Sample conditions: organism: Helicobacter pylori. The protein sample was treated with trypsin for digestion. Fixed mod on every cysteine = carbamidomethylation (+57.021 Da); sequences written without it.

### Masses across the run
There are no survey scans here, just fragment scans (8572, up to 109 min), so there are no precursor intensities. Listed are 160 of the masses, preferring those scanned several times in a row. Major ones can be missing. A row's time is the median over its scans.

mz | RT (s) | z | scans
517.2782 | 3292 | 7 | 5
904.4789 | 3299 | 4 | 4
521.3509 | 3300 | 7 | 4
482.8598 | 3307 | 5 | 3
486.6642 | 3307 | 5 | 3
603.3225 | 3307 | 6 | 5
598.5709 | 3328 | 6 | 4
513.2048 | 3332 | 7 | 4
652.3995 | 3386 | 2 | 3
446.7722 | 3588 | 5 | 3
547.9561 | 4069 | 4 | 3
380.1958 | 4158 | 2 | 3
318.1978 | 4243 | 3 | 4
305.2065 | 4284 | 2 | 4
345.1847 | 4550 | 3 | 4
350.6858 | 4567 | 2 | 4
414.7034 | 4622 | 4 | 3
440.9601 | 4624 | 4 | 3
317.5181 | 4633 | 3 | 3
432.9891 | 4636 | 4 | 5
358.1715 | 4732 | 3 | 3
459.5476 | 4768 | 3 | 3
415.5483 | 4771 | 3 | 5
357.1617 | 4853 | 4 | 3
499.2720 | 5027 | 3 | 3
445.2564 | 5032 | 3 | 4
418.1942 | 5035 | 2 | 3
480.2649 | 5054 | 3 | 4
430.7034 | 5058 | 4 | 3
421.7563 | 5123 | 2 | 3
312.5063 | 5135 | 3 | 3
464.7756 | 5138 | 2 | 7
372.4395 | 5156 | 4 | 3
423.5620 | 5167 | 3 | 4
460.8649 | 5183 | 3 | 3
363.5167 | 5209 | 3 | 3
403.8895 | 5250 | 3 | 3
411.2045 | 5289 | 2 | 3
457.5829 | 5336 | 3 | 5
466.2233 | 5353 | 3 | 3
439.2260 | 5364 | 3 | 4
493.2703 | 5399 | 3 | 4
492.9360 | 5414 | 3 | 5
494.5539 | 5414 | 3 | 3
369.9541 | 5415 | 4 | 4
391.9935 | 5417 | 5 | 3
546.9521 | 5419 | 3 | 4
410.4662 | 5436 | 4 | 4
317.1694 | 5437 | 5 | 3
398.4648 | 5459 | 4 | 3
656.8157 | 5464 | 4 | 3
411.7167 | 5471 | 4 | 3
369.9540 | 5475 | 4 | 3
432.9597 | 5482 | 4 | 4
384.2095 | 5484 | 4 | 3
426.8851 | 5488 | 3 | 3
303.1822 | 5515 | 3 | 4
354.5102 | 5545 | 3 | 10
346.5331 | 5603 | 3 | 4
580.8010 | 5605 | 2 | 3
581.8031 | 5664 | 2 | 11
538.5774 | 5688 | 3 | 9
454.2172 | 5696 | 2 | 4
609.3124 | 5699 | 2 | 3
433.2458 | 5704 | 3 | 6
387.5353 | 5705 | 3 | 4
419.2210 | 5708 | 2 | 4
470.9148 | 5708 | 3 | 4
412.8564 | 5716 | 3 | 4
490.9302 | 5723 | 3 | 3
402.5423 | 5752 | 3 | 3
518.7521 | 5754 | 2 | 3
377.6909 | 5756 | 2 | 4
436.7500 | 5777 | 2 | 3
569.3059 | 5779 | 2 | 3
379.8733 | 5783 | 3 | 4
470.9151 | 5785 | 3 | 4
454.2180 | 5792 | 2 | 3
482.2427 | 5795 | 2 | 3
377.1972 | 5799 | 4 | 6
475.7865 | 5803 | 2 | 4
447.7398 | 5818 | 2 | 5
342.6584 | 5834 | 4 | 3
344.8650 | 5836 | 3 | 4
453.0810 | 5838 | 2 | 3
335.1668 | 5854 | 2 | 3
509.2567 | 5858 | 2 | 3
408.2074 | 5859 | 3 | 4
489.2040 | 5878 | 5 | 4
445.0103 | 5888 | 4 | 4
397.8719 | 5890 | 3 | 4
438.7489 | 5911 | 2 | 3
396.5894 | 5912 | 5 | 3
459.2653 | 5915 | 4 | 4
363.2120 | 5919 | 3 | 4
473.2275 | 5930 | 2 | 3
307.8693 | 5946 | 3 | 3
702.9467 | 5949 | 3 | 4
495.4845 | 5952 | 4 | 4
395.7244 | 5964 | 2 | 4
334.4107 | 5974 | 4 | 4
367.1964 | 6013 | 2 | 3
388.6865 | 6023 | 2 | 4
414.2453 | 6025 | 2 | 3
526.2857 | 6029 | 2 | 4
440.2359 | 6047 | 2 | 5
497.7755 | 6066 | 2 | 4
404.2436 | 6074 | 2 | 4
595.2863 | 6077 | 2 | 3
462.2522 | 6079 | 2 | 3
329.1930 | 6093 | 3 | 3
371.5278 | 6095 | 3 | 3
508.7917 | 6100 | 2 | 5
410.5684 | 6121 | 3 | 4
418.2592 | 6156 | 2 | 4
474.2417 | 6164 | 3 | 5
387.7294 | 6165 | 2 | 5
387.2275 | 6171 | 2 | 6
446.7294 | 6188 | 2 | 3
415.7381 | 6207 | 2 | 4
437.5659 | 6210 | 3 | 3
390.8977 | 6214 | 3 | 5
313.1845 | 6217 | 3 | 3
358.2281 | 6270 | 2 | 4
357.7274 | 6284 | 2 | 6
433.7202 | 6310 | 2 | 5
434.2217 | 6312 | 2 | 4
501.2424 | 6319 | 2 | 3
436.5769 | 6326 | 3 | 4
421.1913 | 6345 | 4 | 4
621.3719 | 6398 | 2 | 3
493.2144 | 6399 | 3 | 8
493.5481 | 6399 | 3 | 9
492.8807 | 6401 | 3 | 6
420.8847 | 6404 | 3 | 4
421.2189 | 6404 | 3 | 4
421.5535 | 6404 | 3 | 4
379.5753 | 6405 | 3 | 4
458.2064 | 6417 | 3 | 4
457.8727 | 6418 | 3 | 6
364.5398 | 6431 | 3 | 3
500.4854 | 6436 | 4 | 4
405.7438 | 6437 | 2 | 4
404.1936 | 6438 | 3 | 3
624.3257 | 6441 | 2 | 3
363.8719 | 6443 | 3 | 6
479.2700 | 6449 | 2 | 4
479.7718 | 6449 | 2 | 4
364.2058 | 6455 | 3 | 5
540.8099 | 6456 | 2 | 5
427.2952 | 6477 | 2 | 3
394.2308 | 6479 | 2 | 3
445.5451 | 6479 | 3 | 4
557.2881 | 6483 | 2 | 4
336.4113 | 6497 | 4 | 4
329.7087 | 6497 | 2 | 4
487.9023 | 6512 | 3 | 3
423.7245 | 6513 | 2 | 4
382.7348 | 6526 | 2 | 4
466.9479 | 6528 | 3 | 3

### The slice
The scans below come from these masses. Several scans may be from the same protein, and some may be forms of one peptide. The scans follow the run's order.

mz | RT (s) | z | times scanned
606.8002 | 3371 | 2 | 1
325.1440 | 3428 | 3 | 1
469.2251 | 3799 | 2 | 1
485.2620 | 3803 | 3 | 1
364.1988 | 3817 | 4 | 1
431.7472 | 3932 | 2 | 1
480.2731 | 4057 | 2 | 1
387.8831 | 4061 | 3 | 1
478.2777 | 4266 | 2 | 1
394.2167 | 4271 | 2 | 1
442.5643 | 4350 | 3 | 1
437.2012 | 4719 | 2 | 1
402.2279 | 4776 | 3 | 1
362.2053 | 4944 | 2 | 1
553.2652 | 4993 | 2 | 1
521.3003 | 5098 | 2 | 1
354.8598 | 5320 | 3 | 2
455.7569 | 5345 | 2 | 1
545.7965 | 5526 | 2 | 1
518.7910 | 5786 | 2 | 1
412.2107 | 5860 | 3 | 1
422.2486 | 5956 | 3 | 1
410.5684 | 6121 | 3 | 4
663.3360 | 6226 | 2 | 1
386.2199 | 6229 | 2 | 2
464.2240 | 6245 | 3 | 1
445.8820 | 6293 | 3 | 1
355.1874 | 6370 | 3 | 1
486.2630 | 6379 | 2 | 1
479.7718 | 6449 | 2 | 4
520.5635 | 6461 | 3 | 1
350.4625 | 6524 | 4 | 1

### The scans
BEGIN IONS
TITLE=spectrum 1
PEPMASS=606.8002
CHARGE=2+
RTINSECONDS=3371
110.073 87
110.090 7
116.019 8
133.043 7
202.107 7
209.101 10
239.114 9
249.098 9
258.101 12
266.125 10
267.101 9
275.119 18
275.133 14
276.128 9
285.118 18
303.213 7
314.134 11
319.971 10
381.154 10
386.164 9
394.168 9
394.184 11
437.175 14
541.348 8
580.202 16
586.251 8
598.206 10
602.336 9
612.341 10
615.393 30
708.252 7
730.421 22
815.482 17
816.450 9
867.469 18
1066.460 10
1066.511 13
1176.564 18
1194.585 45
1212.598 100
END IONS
Top candidate: ETDHDQAIRK, 99%
Ion assignments: 110.073 [immonium H], 303.213 [y2], 381.154 [int. HDQ], 580.202 [b5-H2O], 598.206 [b5], 615.393 [y5], 708.252 [b6-H2O], 730.421 [y6], 867.469 [y7], 1066.511 [b9], 1212.598 [parent]

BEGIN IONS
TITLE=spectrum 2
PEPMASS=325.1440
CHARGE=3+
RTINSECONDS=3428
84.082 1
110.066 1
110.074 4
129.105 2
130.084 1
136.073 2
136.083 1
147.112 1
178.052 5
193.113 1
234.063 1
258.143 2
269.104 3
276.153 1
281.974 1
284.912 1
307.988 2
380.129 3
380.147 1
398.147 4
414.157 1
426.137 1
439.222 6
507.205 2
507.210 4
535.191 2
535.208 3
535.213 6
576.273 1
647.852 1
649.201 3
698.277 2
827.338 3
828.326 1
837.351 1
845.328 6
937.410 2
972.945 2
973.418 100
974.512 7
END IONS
Top candidate: HMEHYEK, 99%
Ion assignments: 110.074 [immonium H], 130.084 [y1-NH3], 136.073 [immonium Y], 147.112 [y1], 258.143 [y2-H2O], 269.104 [b2], 276.153 [y2], 398.147 [b3], 414.157 [b6++], 439.222 [y3], 507.210 [a4], 535.208 [b4], 576.273 [y4], 698.277 [b5], 973.418 [parent]

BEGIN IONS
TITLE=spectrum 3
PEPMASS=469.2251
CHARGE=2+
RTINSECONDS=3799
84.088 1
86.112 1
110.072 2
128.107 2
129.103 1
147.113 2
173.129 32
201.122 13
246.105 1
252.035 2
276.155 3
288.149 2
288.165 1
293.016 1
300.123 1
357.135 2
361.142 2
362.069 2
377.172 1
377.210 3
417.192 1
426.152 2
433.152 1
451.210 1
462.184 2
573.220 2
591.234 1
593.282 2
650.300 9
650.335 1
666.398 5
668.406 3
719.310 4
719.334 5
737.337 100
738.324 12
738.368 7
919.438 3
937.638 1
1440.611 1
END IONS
Top candidate: SISGTDTEK, 99%
Ion assignments: 129.103 [y1-H2O], 147.113 [y1], 173.129 [a2], 201.122 [b2], 276.155 [y2], 377.210 [y3], 417.192 [y8-NH3++], 593.282 [y5], 650.300 [y6], 719.310 [y7-H2O], 737.337 [y7]

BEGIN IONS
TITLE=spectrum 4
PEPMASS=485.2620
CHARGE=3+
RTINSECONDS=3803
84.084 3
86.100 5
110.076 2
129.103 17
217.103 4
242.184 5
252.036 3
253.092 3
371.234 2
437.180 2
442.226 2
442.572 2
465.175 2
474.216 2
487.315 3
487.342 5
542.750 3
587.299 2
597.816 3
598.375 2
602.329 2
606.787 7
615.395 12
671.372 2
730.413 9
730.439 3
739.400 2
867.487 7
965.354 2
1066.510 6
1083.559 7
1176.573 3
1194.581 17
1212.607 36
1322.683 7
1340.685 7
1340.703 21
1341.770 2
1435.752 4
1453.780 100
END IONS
Relative to scan 1, the neutral mass is about 241.18 Da heavier. Shared peaks include scan 1's y5, y6 and y7.
Top candidate: IKETDHDQAIRK, 99%
Ion assignments: 129.103 [y1-H2O], 242.184 [b2], 371.234 [b3], 487.342 [y4], 587.299 [b5], 598.375 [y5-NH3], 615.395 [y5], 730.413 [y6], 867.487 [y7], 1066.510 [y9-NH3], 1083.559 [y9], 1194.581 [y10-H2O], 1212.607 [y10], 1322.683 [y11-H2O], 1340.685 [y11], 1453.780 [parent]

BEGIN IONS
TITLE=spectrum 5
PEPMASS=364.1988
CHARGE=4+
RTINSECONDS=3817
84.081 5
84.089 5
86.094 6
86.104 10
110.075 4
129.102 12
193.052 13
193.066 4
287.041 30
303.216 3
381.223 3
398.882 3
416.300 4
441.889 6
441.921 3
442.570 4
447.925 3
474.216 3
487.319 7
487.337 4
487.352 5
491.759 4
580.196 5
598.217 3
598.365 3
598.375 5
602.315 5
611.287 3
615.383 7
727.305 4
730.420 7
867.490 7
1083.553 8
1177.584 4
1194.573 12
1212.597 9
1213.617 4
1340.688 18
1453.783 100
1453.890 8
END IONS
The same neutral mass as scan 4, at another charge and at about the same time. The peaks in common include scan 4's y4, y5, y6, y7, y9, y10 and y11.
Top candidate: IKETDHDQAIRK, 99%
Ion assignments: 84.081 [immonium K-NH3], 86.094 [immonium L/I], 129.102 [y1-H2O], 303.216 [y2], 416.300 [y3], 487.337 [y4], 491.759 [y8++], 598.365 [y5-NH3], 615.383 [y5], 730.420 [y6], 867.490 [y7], 1083.553 [y9], 1194.573 [y10-H2O], 1212.597 [y10], 1340.688 [y11], 1453.783 [parent]

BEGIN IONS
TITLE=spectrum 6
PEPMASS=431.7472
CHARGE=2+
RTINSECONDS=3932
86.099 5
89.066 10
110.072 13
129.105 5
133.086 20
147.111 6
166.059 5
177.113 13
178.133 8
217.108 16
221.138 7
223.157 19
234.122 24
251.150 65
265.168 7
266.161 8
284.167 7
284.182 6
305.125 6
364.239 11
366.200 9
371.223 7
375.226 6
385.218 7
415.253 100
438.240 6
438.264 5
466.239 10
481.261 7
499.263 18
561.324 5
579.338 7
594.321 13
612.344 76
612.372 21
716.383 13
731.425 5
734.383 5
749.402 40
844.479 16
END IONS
Top candidate: LHINTHK, 99%
Ion assignments: 110.072 [immonium H], 147.111 [y1], 223.157 [a2], 251.150 [b2], 266.161 [y2-H2O], 284.167 [y2], 366.200 [y6-H2O++], 385.218 [y3], 466.239 [int. HINT], 499.263 [y4], 612.344 [y5], 716.383 [b6], 749.402 [y6]

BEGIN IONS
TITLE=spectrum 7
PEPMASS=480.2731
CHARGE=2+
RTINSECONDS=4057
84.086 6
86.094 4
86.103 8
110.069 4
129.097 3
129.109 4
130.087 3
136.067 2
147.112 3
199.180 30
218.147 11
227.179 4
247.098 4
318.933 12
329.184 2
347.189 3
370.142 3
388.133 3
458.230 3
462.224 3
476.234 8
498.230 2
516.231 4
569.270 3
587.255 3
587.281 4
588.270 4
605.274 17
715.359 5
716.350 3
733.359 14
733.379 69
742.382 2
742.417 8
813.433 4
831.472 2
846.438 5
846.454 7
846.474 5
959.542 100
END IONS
Top candidate: LIKEEEAK, 99%
Ion assignments: 86.094 [immonium L/I], 130.087 [y1-NH3], 147.112 [y1], 199.180 [a2], 218.147 [y2], 227.179 [b2], 329.184 [y3-H2O], 347.189 [y3], 388.133 [int. EEE], 458.230 [y4-H2O], 476.234 [y4], 516.231 [int. KEEE], 605.274 [y5], 715.359 [y6-H2O], 716.350 [y6-NH3], 733.379 [y6], 813.433 [b7], 846.454 [y7], 959.542 [parent]

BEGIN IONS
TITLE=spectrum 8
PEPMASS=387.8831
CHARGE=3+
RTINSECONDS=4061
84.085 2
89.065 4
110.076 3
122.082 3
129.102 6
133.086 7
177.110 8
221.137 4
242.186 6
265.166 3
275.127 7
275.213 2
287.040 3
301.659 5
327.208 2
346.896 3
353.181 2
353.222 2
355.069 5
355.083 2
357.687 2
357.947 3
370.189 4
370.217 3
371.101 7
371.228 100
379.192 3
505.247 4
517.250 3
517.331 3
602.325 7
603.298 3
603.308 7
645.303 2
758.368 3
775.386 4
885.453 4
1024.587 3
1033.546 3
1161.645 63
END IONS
Top candidate: HHLEQELKK, 90%
Ion assignments: 129.102 [y1-H2O], 275.127 [b2], 517.250 [b4], 517.331 [y4], 645.303 [b5], 1024.587 [y8]

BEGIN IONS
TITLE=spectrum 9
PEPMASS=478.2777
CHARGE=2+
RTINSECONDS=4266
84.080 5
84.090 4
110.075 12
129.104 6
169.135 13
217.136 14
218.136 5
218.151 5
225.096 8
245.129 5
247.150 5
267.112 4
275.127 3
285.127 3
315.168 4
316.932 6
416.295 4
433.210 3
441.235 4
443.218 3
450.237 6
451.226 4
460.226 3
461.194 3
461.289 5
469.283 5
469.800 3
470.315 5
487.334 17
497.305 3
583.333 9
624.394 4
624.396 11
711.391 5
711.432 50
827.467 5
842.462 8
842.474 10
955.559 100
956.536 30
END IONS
Top candidate: LMSHALRK, 99%
Ion assignments: 84.080 [immonium K-NH3], 217.136 [a2], 245.129 [b2], 416.295 [y3], 470.315 [y4-NH3], 487.334 [y4], 624.394 [y5], 711.432 [y6], 842.462 [y7]

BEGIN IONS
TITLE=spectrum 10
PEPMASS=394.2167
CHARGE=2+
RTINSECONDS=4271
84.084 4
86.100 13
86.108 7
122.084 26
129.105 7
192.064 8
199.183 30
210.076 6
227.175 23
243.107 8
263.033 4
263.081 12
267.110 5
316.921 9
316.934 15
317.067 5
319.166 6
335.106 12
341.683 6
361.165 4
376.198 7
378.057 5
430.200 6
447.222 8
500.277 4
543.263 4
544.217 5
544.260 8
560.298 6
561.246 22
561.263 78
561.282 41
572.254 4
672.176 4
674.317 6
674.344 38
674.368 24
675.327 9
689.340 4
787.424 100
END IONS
Top candidate: ILNQGDK, 98%
Ion assignments: 199.183 [a2], 227.175 [b2], 319.166 [y3], 430.200 [y4-NH3], 447.222 [y4], 561.263 [y5], 674.344 [y6]

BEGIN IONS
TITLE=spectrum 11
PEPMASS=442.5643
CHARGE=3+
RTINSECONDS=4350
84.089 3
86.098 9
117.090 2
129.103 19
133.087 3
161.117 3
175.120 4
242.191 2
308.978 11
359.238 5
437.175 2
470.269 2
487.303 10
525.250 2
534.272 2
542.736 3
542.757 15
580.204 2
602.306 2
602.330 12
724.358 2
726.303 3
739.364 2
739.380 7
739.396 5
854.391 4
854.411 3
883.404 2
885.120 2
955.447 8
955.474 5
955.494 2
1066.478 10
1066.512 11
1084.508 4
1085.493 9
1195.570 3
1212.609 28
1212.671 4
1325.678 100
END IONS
Relative to scan 4, the neutral mass is about 128.09 Da lighter. Shared peaks include scan 4's b2. Shifted by that mass: that scan's y5 to 487.303 (y4 here), y6 to 602.330 (y5 here), y7 to 739.380 (y6 here), y9 to 955.447 (y8 here), y10 to 1084.508 (y9 here).
Top candidate: IKETDHDQAIR, 99%
Ion assignments: 86.098 [immonium L/I], 175.120 [y1], 242.191 [b2], 359.238 [y3], 470.269 [y4-NH3], 487.303 [y4], 542.757 [y9++], 602.330 [y5], 724.358 [b6], 739.380 [y6], 854.411 [y7], 955.447 [y8], 1066.478 [y9-H2O], 1084.508 [y9], 1195.570 [y10-NH3], 1212.609 [y10]

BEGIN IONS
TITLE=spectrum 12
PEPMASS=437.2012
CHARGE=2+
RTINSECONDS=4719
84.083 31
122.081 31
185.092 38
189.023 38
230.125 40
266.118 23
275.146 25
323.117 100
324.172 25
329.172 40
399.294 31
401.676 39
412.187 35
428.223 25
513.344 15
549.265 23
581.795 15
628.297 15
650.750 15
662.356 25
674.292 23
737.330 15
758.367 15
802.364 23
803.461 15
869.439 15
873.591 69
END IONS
Top candidate: none found

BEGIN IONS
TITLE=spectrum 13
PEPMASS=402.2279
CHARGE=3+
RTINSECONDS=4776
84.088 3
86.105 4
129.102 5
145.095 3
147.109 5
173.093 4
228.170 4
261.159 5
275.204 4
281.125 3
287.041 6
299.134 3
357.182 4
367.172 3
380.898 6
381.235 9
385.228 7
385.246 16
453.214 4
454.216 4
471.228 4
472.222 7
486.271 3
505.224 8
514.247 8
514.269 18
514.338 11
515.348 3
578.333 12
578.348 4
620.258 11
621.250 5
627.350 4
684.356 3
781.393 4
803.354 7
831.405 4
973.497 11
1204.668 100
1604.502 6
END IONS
Top candidate: VREELGM(+15.99)VKK, 90%
Ion assignments: 129.102 [y1-H2O], 261.159 [y4++], 275.204 [y2], 380.898 [parent-CH4SO+++], 486.271 [a4], 514.269 [b4], 514.338 [y5-CH4SO], 578.333 [y5], 627.350 [b5], 684.356 [b6], 831.405 [b7], 1204.668 [parent]

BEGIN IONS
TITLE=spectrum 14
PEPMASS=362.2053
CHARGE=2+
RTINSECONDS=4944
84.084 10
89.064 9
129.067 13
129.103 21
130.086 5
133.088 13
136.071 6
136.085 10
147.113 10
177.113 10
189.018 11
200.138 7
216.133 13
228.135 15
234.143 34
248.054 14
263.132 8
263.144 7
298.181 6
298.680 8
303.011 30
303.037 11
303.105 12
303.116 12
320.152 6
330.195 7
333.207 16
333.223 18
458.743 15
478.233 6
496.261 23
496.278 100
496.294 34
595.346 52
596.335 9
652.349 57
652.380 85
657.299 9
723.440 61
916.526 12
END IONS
Top candidate: AGVYVSK, 99%
Ion assignments: 129.067 [b2], 129.103 [y1-H2O], 130.086 [y1-NH3], 147.113 [y1], 200.138 [a3], 216.133 [y2-H2O], 228.135 [b3], 234.143 [y2], 298.181 [y5++], 333.207 [y3], 496.278 [y4], 595.346 [y5]

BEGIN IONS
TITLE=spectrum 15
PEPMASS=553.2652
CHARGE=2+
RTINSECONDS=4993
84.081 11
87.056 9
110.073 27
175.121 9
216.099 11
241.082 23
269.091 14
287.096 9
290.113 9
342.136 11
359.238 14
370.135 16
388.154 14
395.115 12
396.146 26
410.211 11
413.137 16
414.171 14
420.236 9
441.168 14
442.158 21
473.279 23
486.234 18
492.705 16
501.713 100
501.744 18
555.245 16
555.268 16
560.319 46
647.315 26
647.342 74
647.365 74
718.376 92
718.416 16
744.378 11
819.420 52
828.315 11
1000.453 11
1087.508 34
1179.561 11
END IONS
Top candidate: DGNTASSNALR, 99%
Ion assignments: 87.056 [immonium N], 175.121 [y1], 269.091 [b3-H2O], 287.096 [b3], 359.238 [y3], 370.135 [b4-H2O], 410.211 [y8++], 441.168 [b5-H2O], 442.158 [b5-NH3], 473.279 [y4], 560.319 [y5], 647.342 [y6], 718.376 [y7], 819.420 [y8]

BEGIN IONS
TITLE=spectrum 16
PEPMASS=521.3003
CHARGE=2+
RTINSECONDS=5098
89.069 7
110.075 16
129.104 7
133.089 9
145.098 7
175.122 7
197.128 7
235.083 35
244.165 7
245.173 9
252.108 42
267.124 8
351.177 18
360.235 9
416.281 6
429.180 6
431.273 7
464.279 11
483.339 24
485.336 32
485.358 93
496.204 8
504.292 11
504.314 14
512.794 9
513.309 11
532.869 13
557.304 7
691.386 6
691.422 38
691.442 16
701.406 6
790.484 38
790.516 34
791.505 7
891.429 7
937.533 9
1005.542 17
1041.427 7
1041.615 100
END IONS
Top candidate: NHVFLAGKR, 99%
Ion assignments: 175.122 [y1], 235.083 [b2-NH3], 252.108 [b2], 351.177 [b3], 360.235 [y3], 431.273 [y4], 464.279 [y8++], 512.794 [parent-NH3++], 691.422 [y6], 790.484 [y7]

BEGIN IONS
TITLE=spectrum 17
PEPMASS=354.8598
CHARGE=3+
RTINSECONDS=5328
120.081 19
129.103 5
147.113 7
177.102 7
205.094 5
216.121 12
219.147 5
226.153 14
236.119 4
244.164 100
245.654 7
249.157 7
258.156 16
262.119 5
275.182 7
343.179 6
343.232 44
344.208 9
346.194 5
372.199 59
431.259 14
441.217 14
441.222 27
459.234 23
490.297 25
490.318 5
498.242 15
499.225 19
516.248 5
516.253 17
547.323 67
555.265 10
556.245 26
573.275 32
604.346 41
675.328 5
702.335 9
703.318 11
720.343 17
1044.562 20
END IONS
Top candidate: RTNSGGFVPK, 99%
Ion assignments: 120.081 [immonium F], 129.103 [y1-H2O], 147.113 [y1], 244.164 [y2], 245.654 [y4++], 258.156 [b2], 262.119 [int. GGF], 343.232 [y3], 344.208 [a3], 346.194 [y7++], 372.199 [b3], 441.222 [b4-H2O], 459.234 [b4], 490.297 [y4], 498.242 [b5-H2O], 499.225 [b5-NH3], 516.253 [b5], 547.323 [y5], 555.265 [b6-H2O], 556.245 [b6-NH3], 573.275 [b6], 604.346 [y6], 702.335 [b7-H2O], 703.318 [b7-NH3], 720.343 [b7]

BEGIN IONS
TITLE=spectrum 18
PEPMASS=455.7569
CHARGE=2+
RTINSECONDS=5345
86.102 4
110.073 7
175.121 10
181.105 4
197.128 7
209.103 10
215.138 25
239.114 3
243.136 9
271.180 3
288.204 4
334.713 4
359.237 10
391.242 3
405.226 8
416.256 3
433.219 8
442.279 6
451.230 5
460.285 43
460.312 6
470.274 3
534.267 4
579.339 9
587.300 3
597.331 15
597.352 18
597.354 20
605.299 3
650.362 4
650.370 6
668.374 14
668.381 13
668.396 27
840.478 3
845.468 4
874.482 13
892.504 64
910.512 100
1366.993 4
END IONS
Top candidate: ELAHTAIR, 99%
Ion assignments: 110.073 [immonium H], 175.121 [y1], 215.138 [a2], 243.136 [b2], 271.180 [y2-NH3], 288.204 [y2], 359.237 [y3], 391.242 [y7++], 433.219 [b4-H2O], 442.279 [y4-H2O], 451.230 [b4], 460.285 [y4], 534.267 [b5-H2O], 579.339 [y5-H2O], 597.352 [y5], 605.299 [b6-H2O], 650.370 [y6-H2O], 668.381 [y6], 910.512 [parent]

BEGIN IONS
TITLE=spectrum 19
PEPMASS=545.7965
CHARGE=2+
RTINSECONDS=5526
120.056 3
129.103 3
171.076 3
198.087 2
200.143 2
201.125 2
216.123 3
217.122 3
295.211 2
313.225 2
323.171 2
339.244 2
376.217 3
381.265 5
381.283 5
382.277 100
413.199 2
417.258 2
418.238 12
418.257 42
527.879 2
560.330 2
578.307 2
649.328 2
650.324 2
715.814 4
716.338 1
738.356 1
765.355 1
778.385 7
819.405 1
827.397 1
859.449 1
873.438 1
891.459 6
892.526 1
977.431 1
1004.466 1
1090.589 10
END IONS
Top candidate: AKIEAAMTQK, 90%
Ion assignments: 129.103 [y1-H2O], 200.143 [b2], 295.211 [b3-H2O], 313.225 [b3], 376.217 [y3], 578.307 [y5], 649.328 [y6], 778.385 [y7], 873.438 [y8-H2O], 891.459 [y8]

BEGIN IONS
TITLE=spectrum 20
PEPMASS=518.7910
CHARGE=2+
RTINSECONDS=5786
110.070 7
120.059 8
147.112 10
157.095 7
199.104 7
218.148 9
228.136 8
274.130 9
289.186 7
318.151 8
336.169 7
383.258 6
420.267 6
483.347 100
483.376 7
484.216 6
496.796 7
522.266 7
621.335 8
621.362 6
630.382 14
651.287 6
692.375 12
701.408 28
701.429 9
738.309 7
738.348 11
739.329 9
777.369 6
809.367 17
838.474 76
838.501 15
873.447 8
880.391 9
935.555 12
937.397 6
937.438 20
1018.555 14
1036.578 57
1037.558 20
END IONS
Top candidate: TPHAEVLAAK, 99%
Ion assignments: 110.070 [immonium H], 147.112 [y1], 218.148 [y2], 289.186 [y3], 318.151 [b3-H2O], 336.169 [b3], 630.382 [y6], 701.429 [y7], 838.474 [y8], 1036.578 [parent]

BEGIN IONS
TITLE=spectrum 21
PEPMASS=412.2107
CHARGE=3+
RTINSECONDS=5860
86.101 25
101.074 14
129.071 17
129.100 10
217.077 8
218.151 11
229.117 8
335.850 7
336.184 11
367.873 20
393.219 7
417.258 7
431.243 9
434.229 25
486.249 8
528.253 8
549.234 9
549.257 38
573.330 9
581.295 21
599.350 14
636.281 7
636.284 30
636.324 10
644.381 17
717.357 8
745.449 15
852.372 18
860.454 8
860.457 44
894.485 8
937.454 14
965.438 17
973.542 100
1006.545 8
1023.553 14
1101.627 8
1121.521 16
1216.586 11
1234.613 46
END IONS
Top candidate: IKEDLSDSEAK, 99%
Ion assignments: 218.151 [y2], 434.229 [y4], 486.249 [b4], 549.257 [y5], 599.350 [b5], 636.284 [y6], 1121.521 [y10]

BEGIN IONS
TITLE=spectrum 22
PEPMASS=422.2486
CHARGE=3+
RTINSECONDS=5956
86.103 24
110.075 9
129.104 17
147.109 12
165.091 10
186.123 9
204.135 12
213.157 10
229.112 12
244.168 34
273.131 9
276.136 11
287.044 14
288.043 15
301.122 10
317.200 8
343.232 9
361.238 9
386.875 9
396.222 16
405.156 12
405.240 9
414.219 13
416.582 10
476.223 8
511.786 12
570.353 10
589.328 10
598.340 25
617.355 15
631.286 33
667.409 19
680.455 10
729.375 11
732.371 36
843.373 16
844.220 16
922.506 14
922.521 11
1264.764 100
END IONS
Top candidate: SKRPEPLNVPK, 90%
Ion assignments: 147.109 [y1], 244.168 [y2], 343.232 [y3], 396.222 [b7-NH3++], 416.582 [parent-NH3+++], 570.353 [y5], 598.340 [b5], 667.409 [y6], 922.506 [b8]

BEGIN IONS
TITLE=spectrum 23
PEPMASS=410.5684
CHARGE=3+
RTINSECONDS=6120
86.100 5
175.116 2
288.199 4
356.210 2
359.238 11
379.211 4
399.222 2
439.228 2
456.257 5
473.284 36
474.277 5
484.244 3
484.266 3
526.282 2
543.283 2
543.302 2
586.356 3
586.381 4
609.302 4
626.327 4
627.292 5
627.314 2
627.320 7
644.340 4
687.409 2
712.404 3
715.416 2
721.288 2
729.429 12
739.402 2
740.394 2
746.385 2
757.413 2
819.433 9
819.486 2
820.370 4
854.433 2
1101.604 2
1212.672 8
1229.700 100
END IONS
Top candidate: KREETLNALR, 99%
Ion assignments: 175.116 [y1], 288.199 [y2], 359.238 [y3], 379.211 [b6++], 456.257 [y4-NH3], 473.284 [y4], 543.283 [b4], 586.356 [y5], 626.327 [b5-H2O], 627.314 [b5-NH3], 644.340 [b5], 687.409 [y6], 739.402 [b6-H2O], 740.394 [b6-NH3], 757.413 [b6], 854.433 [b7-NH3], 1101.604 [y9]

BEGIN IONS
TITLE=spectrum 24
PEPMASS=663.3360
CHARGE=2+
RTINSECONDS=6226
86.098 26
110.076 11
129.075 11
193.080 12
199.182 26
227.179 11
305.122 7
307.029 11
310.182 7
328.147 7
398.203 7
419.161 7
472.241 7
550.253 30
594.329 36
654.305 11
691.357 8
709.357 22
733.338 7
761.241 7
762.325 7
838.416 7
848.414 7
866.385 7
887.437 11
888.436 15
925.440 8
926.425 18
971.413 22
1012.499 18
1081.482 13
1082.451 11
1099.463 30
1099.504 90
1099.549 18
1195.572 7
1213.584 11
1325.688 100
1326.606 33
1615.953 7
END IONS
Top candidate: LLSSSEDRQYK, 99%
Ion assignments: 86.098 [immonium L/I], 199.182 [a2], 227.179 [b2], 310.182 [y2], 550.253 [y9++], 594.329 [y4], 691.357 [y5-H2O], 709.357 [y5], 838.416 [y6], 888.436 [b8], 925.440 [y7], 1081.482 [y9-H2O], 1099.504 [y9], 1195.572 [y10-NH3]

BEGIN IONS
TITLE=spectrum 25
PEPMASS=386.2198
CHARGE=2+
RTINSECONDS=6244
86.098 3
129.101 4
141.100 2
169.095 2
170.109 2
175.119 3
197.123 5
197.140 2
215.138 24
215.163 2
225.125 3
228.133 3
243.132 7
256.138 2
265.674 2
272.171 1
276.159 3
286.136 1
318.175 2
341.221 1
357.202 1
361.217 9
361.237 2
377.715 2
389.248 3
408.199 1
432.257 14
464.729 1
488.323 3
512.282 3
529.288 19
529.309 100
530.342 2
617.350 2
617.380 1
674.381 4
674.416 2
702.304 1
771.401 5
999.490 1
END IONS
Top candidate: EIPASVR, 95%
Ion assignments: 86.098 [immonium L/I], 169.095 [int. PA], 175.119 [y1], 215.138 [a2], 225.125 [b2-H2O], 243.132 [b2], 361.217 [y3], 432.257 [y4], 512.282 [y5-NH3], 529.309 [y5]

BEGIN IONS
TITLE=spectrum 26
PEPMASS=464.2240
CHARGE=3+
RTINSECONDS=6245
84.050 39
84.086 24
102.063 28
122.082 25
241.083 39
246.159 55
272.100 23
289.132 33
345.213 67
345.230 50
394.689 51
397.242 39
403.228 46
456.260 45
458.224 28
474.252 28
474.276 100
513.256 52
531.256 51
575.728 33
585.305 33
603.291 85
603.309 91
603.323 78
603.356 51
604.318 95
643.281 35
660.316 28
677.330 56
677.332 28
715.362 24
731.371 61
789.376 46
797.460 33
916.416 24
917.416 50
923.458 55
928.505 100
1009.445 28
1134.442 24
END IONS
Top candidate: CKIEEQEEVAR, 99%
Ion assignments: 246.159 [y2], 289.132 [b2], 345.230 [y3], 394.689 [b6++], 456.260 [y4-H2O], 458.224 [parent-H2O+++], 474.276 [y4], 513.256 [b4-H2O], 531.256 [b4], 585.305 [y5-H2O], 603.309 [y5], 643.281 [b5-NH3], 660.316 [b5], 731.371 [y6], 917.416 [b7]

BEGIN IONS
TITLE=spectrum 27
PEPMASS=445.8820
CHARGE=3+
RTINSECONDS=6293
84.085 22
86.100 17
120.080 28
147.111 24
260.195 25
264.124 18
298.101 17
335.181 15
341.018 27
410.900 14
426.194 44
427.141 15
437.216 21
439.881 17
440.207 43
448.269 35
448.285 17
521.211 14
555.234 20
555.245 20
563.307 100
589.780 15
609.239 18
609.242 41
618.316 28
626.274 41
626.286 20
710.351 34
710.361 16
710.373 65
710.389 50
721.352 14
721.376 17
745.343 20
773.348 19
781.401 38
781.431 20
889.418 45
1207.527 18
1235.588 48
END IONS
Top candidate: KCHEAFDSTLK, 99%
Ion assignments: 120.080 [immonium F], 147.111 [y1], 260.195 [y2], 426.194 [b3], 427.141 [int. CHE], 439.881 [parent-H2O+++], 440.207 [parent-NH3+++], 448.269 [y4], 555.234 [b4], 563.307 [y5], 609.242 [b5-NH3], 626.274 [b5], 710.373 [y6], 745.343 [a6], 773.348 [b6], 781.401 [y7], 1207.527 [y10]

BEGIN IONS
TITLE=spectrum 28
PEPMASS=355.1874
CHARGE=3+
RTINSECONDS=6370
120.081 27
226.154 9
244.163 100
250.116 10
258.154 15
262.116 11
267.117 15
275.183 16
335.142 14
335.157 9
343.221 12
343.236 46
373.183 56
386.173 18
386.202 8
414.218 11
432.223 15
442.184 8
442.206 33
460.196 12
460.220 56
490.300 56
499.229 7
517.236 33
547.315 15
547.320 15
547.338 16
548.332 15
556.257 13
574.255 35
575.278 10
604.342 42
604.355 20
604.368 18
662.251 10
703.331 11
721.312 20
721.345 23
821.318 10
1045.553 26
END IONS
Relative to scan 17, this peptide measures about 0.98 Da heavier. The peaks in common include that scan's b2, y2, y3, y4, y5 and y6. Shifted by that mass: that scan's b3 to 373.183, b4 to 460.220, b5 to 517.236, b6 to 574.255.
Top candidate: RTN(+0.98)SGGFVPK, 99%
Ion assignments: 120.081 [immonium F], 226.154 [y2-H2O], 244.163 [y2], 250.116 [b5-H2O++], 258.154 [b2], 262.116 [int. GGF], 343.236 [y3], 373.183 [b3], 442.206 [b4-H2O], 460.220 [b4], 490.300 [y4], 499.229 [b5-H2O], 517.236 [b5], 547.320 [y5], 556.257 [b6-H2O], 574.255 [b6], 604.342 [y6]

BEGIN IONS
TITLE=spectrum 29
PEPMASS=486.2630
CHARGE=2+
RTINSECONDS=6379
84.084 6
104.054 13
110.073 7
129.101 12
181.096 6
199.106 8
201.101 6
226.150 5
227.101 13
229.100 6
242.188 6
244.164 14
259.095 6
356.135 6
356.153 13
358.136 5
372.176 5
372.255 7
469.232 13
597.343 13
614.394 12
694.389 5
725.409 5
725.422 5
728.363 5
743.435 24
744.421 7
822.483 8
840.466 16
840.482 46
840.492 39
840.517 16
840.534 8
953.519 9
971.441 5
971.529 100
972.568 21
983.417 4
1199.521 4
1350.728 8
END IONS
Top candidate: MPEELKPK, 99%
Ion assignments: 104.054 [immonium M], 129.101 [y1-H2O], 229.100 [b2], 244.164 [y2], 372.176 [int. EEL], 372.255 [y3], 614.394 [y5], 725.422 [y6-H2O], 728.363 [b6], 743.435 [y6], 822.483 [y7-H2O], 840.482 [y7]

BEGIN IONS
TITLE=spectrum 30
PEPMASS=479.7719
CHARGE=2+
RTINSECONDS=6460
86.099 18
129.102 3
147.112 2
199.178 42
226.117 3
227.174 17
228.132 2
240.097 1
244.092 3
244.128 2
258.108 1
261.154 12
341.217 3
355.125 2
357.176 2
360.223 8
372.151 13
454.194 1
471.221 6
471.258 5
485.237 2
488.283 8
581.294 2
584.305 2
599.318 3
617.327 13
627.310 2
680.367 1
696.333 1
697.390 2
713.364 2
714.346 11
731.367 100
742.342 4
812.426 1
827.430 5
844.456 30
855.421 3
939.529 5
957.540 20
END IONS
Top candidate: LLNEQVNK isolated at M+1, 90% or KVNENLNK, 5%
Ion assignments for the first candidate: 86.099 [immonium L/I], 129.102 [y1-H2O], 147.112 [y1], 199.178 [a2], 227.174 [b2], 228.132 [int. LN], 240.097 [int. EQ-H2O], 244.092 [int. NE], 244.128 [y2-NH3], 258.108 [int. EQ], 261.154 [y2], 341.217 [b3], 357.176 [y6-H2O++], 360.223 [y3], 372.151 [int. NEQ], 471.221 [int. NEQV], 471.258 [y4-NH3], 485.237 [int. LNEQ], 488.283 [y4], 581.294 [b5-NH3], 599.318 [y5-H2O], 617.327 [y5], 680.367 [b6-NH3], 697.390 [b6], 713.364 [y6-H2O], 714.346 [y6-NH3], 731.367 [y6], 827.430 [y7-NH3], 844.456 [y7], 957.540 [parent]

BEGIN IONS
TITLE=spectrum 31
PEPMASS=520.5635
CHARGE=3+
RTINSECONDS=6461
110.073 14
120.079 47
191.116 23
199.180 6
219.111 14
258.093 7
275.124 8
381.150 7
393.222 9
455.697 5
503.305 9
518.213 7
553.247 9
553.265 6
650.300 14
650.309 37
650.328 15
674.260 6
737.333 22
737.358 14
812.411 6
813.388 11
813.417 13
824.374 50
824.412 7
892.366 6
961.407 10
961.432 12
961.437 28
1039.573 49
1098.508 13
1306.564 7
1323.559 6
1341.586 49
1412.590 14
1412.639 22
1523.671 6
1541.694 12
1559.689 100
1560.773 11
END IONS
Top candidate: FANEHHSSPCAFR, 99%
Ion assignments: 110.073 [immonium H], 120.079 [immonium F], 191.116 [a2], 219.111 [b2], 258.093 [int. PC], 275.124 [int. HH], 381.150 [int. NEH], 393.222 [y3], 455.697 [b8++], 518.213 [int. NEHH], 553.247 [y4], 650.309 [y5], 737.333 [y6], 824.374 [y7], 892.366 [b8-H2O], 961.432 [y8], 1098.508 [y9], 1323.559 [y11-H2O], 1341.586 [y11], 1412.590 [y12], 1559.689 [parent]

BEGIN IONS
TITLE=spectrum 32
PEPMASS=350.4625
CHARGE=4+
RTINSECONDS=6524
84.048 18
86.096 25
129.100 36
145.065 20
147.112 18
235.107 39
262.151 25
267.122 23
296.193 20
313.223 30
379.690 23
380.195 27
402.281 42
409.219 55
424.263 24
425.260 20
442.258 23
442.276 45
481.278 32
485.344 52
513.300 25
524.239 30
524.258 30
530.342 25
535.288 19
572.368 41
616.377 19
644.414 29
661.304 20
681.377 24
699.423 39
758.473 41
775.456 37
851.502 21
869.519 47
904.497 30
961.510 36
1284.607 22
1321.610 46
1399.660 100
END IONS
Top candidate: KAIEAQSVSPLKK, 99%
Ion assignments: 86.096 [immonium L/I], 129.100 [y1-H2O], 147.112 [y1], 296.193 [b3-NH3], 313.223 [b3], 442.258 [b4], 485.344 [y4], 513.300 [b5], 535.288 [y10-NH3++], 572.368 [y5], 758.473 [y7], 869.519 [y8-NH3]

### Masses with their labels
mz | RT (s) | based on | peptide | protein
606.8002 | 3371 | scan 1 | ETDHDQAIRK | a variant or close relative of Neuraminyllactose-binding hemagglutinin (A0A7K1P149)
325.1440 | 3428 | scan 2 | HMEHYEK | a variant or close relative of Neuraminyllactose-binding hemagglutinin (A0A7K1P149)
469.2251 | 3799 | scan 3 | SISGTDTEK | lpp20
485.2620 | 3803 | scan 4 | IKETDHDQAIRK | a variant or close relative of Neuraminyllactose-binding hemagglutinin (A0A7K1P149)
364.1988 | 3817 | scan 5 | IKETDHDQAIRK | a variant or close relative of Neuraminyllactose-binding hemagglutinin (A0A7K1P149)
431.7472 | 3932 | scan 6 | LHINTHK | Hydantoinase/oxoprolinase family protein (A0AAW8XF78)
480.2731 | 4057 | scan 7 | LIKEEEAK | jhp_0217 (or a close relative)
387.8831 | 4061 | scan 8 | HHLEQELKK | Peptidase S41 (A0ABD6QXG8)
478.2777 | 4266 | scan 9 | LMSHALRK | recA
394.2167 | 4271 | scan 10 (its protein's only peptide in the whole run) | ILNQGDK | Lipid A biosynthesis lauroyl acyltransferase (A0AAE7P658) (rests on one peptide)
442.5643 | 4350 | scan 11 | IKETDHDQAIR | a variant or close relative of Neuraminyllactose-binding hemagglutinin (A0A7K1P149)
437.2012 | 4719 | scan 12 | no label | -
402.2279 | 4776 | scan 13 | VREELGM(+15.99)VKK | lpp20
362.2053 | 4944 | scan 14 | AGVYVSK | NADH-quinone oxidoreductase subunit G (A0A7K1P0K7)
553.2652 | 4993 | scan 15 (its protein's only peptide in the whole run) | DGNTASSNALR | 2-ketoisovalerate ferredoxin oxidoreductase (A0A496H9H5) (rests on one peptide)
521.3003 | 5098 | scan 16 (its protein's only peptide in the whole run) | NHVFLAGKR | dapF (rests on one peptide)
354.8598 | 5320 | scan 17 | RTNSGGFVPK | Neuraminyllactose-binding hemagglutinin (A0A7K1P149)
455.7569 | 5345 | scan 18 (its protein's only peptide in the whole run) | ELAHTAIR | iscS (rests on one peptide)
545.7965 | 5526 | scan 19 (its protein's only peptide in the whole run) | AKIEAAMTQK | rsmI (rests on one peptide)
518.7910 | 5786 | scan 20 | TPHAEVLAAK | Bifunctional diaminohydroxyphosphoribosylaminopyrimidine deaminase/5-amino-6-(5-phosphoribosylamino)uracil reductase (A0ABD6HHX0)
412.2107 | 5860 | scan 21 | IKEDLSDSEAK | 5'-3' exonuclease (A0A438ZPR3)
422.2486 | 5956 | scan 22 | SKRPEPLNVPK | proS
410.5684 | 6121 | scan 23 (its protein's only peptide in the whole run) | KREETLNALR | Lipoprotein (A0AAE7TS54) (rests on one peptide)
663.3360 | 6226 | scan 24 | LLSSSEDRQYK | ribBA
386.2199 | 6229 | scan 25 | EIPASVR | Catalase-related peroxidase (A0AB73QML1)
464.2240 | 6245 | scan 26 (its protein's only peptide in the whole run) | CKIEEQEEVAR | dnaE (rests on one peptide)
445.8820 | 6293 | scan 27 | KCHEAFDSTLK | Uncharacterized protein (A0AB73RHY1)
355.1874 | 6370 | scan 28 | RTN(+0.98)SGGFVPK | Neuraminyllactose-binding hemagglutinin (A0A7K1P149)
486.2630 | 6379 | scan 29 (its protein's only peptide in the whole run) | MPEELKPK | dadA (rests on one peptide)
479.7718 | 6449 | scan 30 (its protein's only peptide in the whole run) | LLNEQVNK isolated at M+1 | Ferritin (A0A0J8H1R0) (rests on one peptide)
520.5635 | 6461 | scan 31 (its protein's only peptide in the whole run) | FANEHHSSPCAFR | dxs (rests on one peptide)
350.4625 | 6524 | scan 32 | KAIEAQSVSPLKK | a variant or close relative of Uncharacterized protein (A0A1A9HA58)

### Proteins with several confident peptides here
- Scans 1, 2, 4, 5, 11, 17 and 28: 5 peptides of Neuraminyllactose-binding hemagglutinin (F7218_05985, A0A7K1P149) or of its close relatives.
- Scans 3 and 13: 2 peptides of LPP20 lipoprotein (lpp20, P0A0V0). These scans cover residues 120-128 and 166-175 of its 175 residues.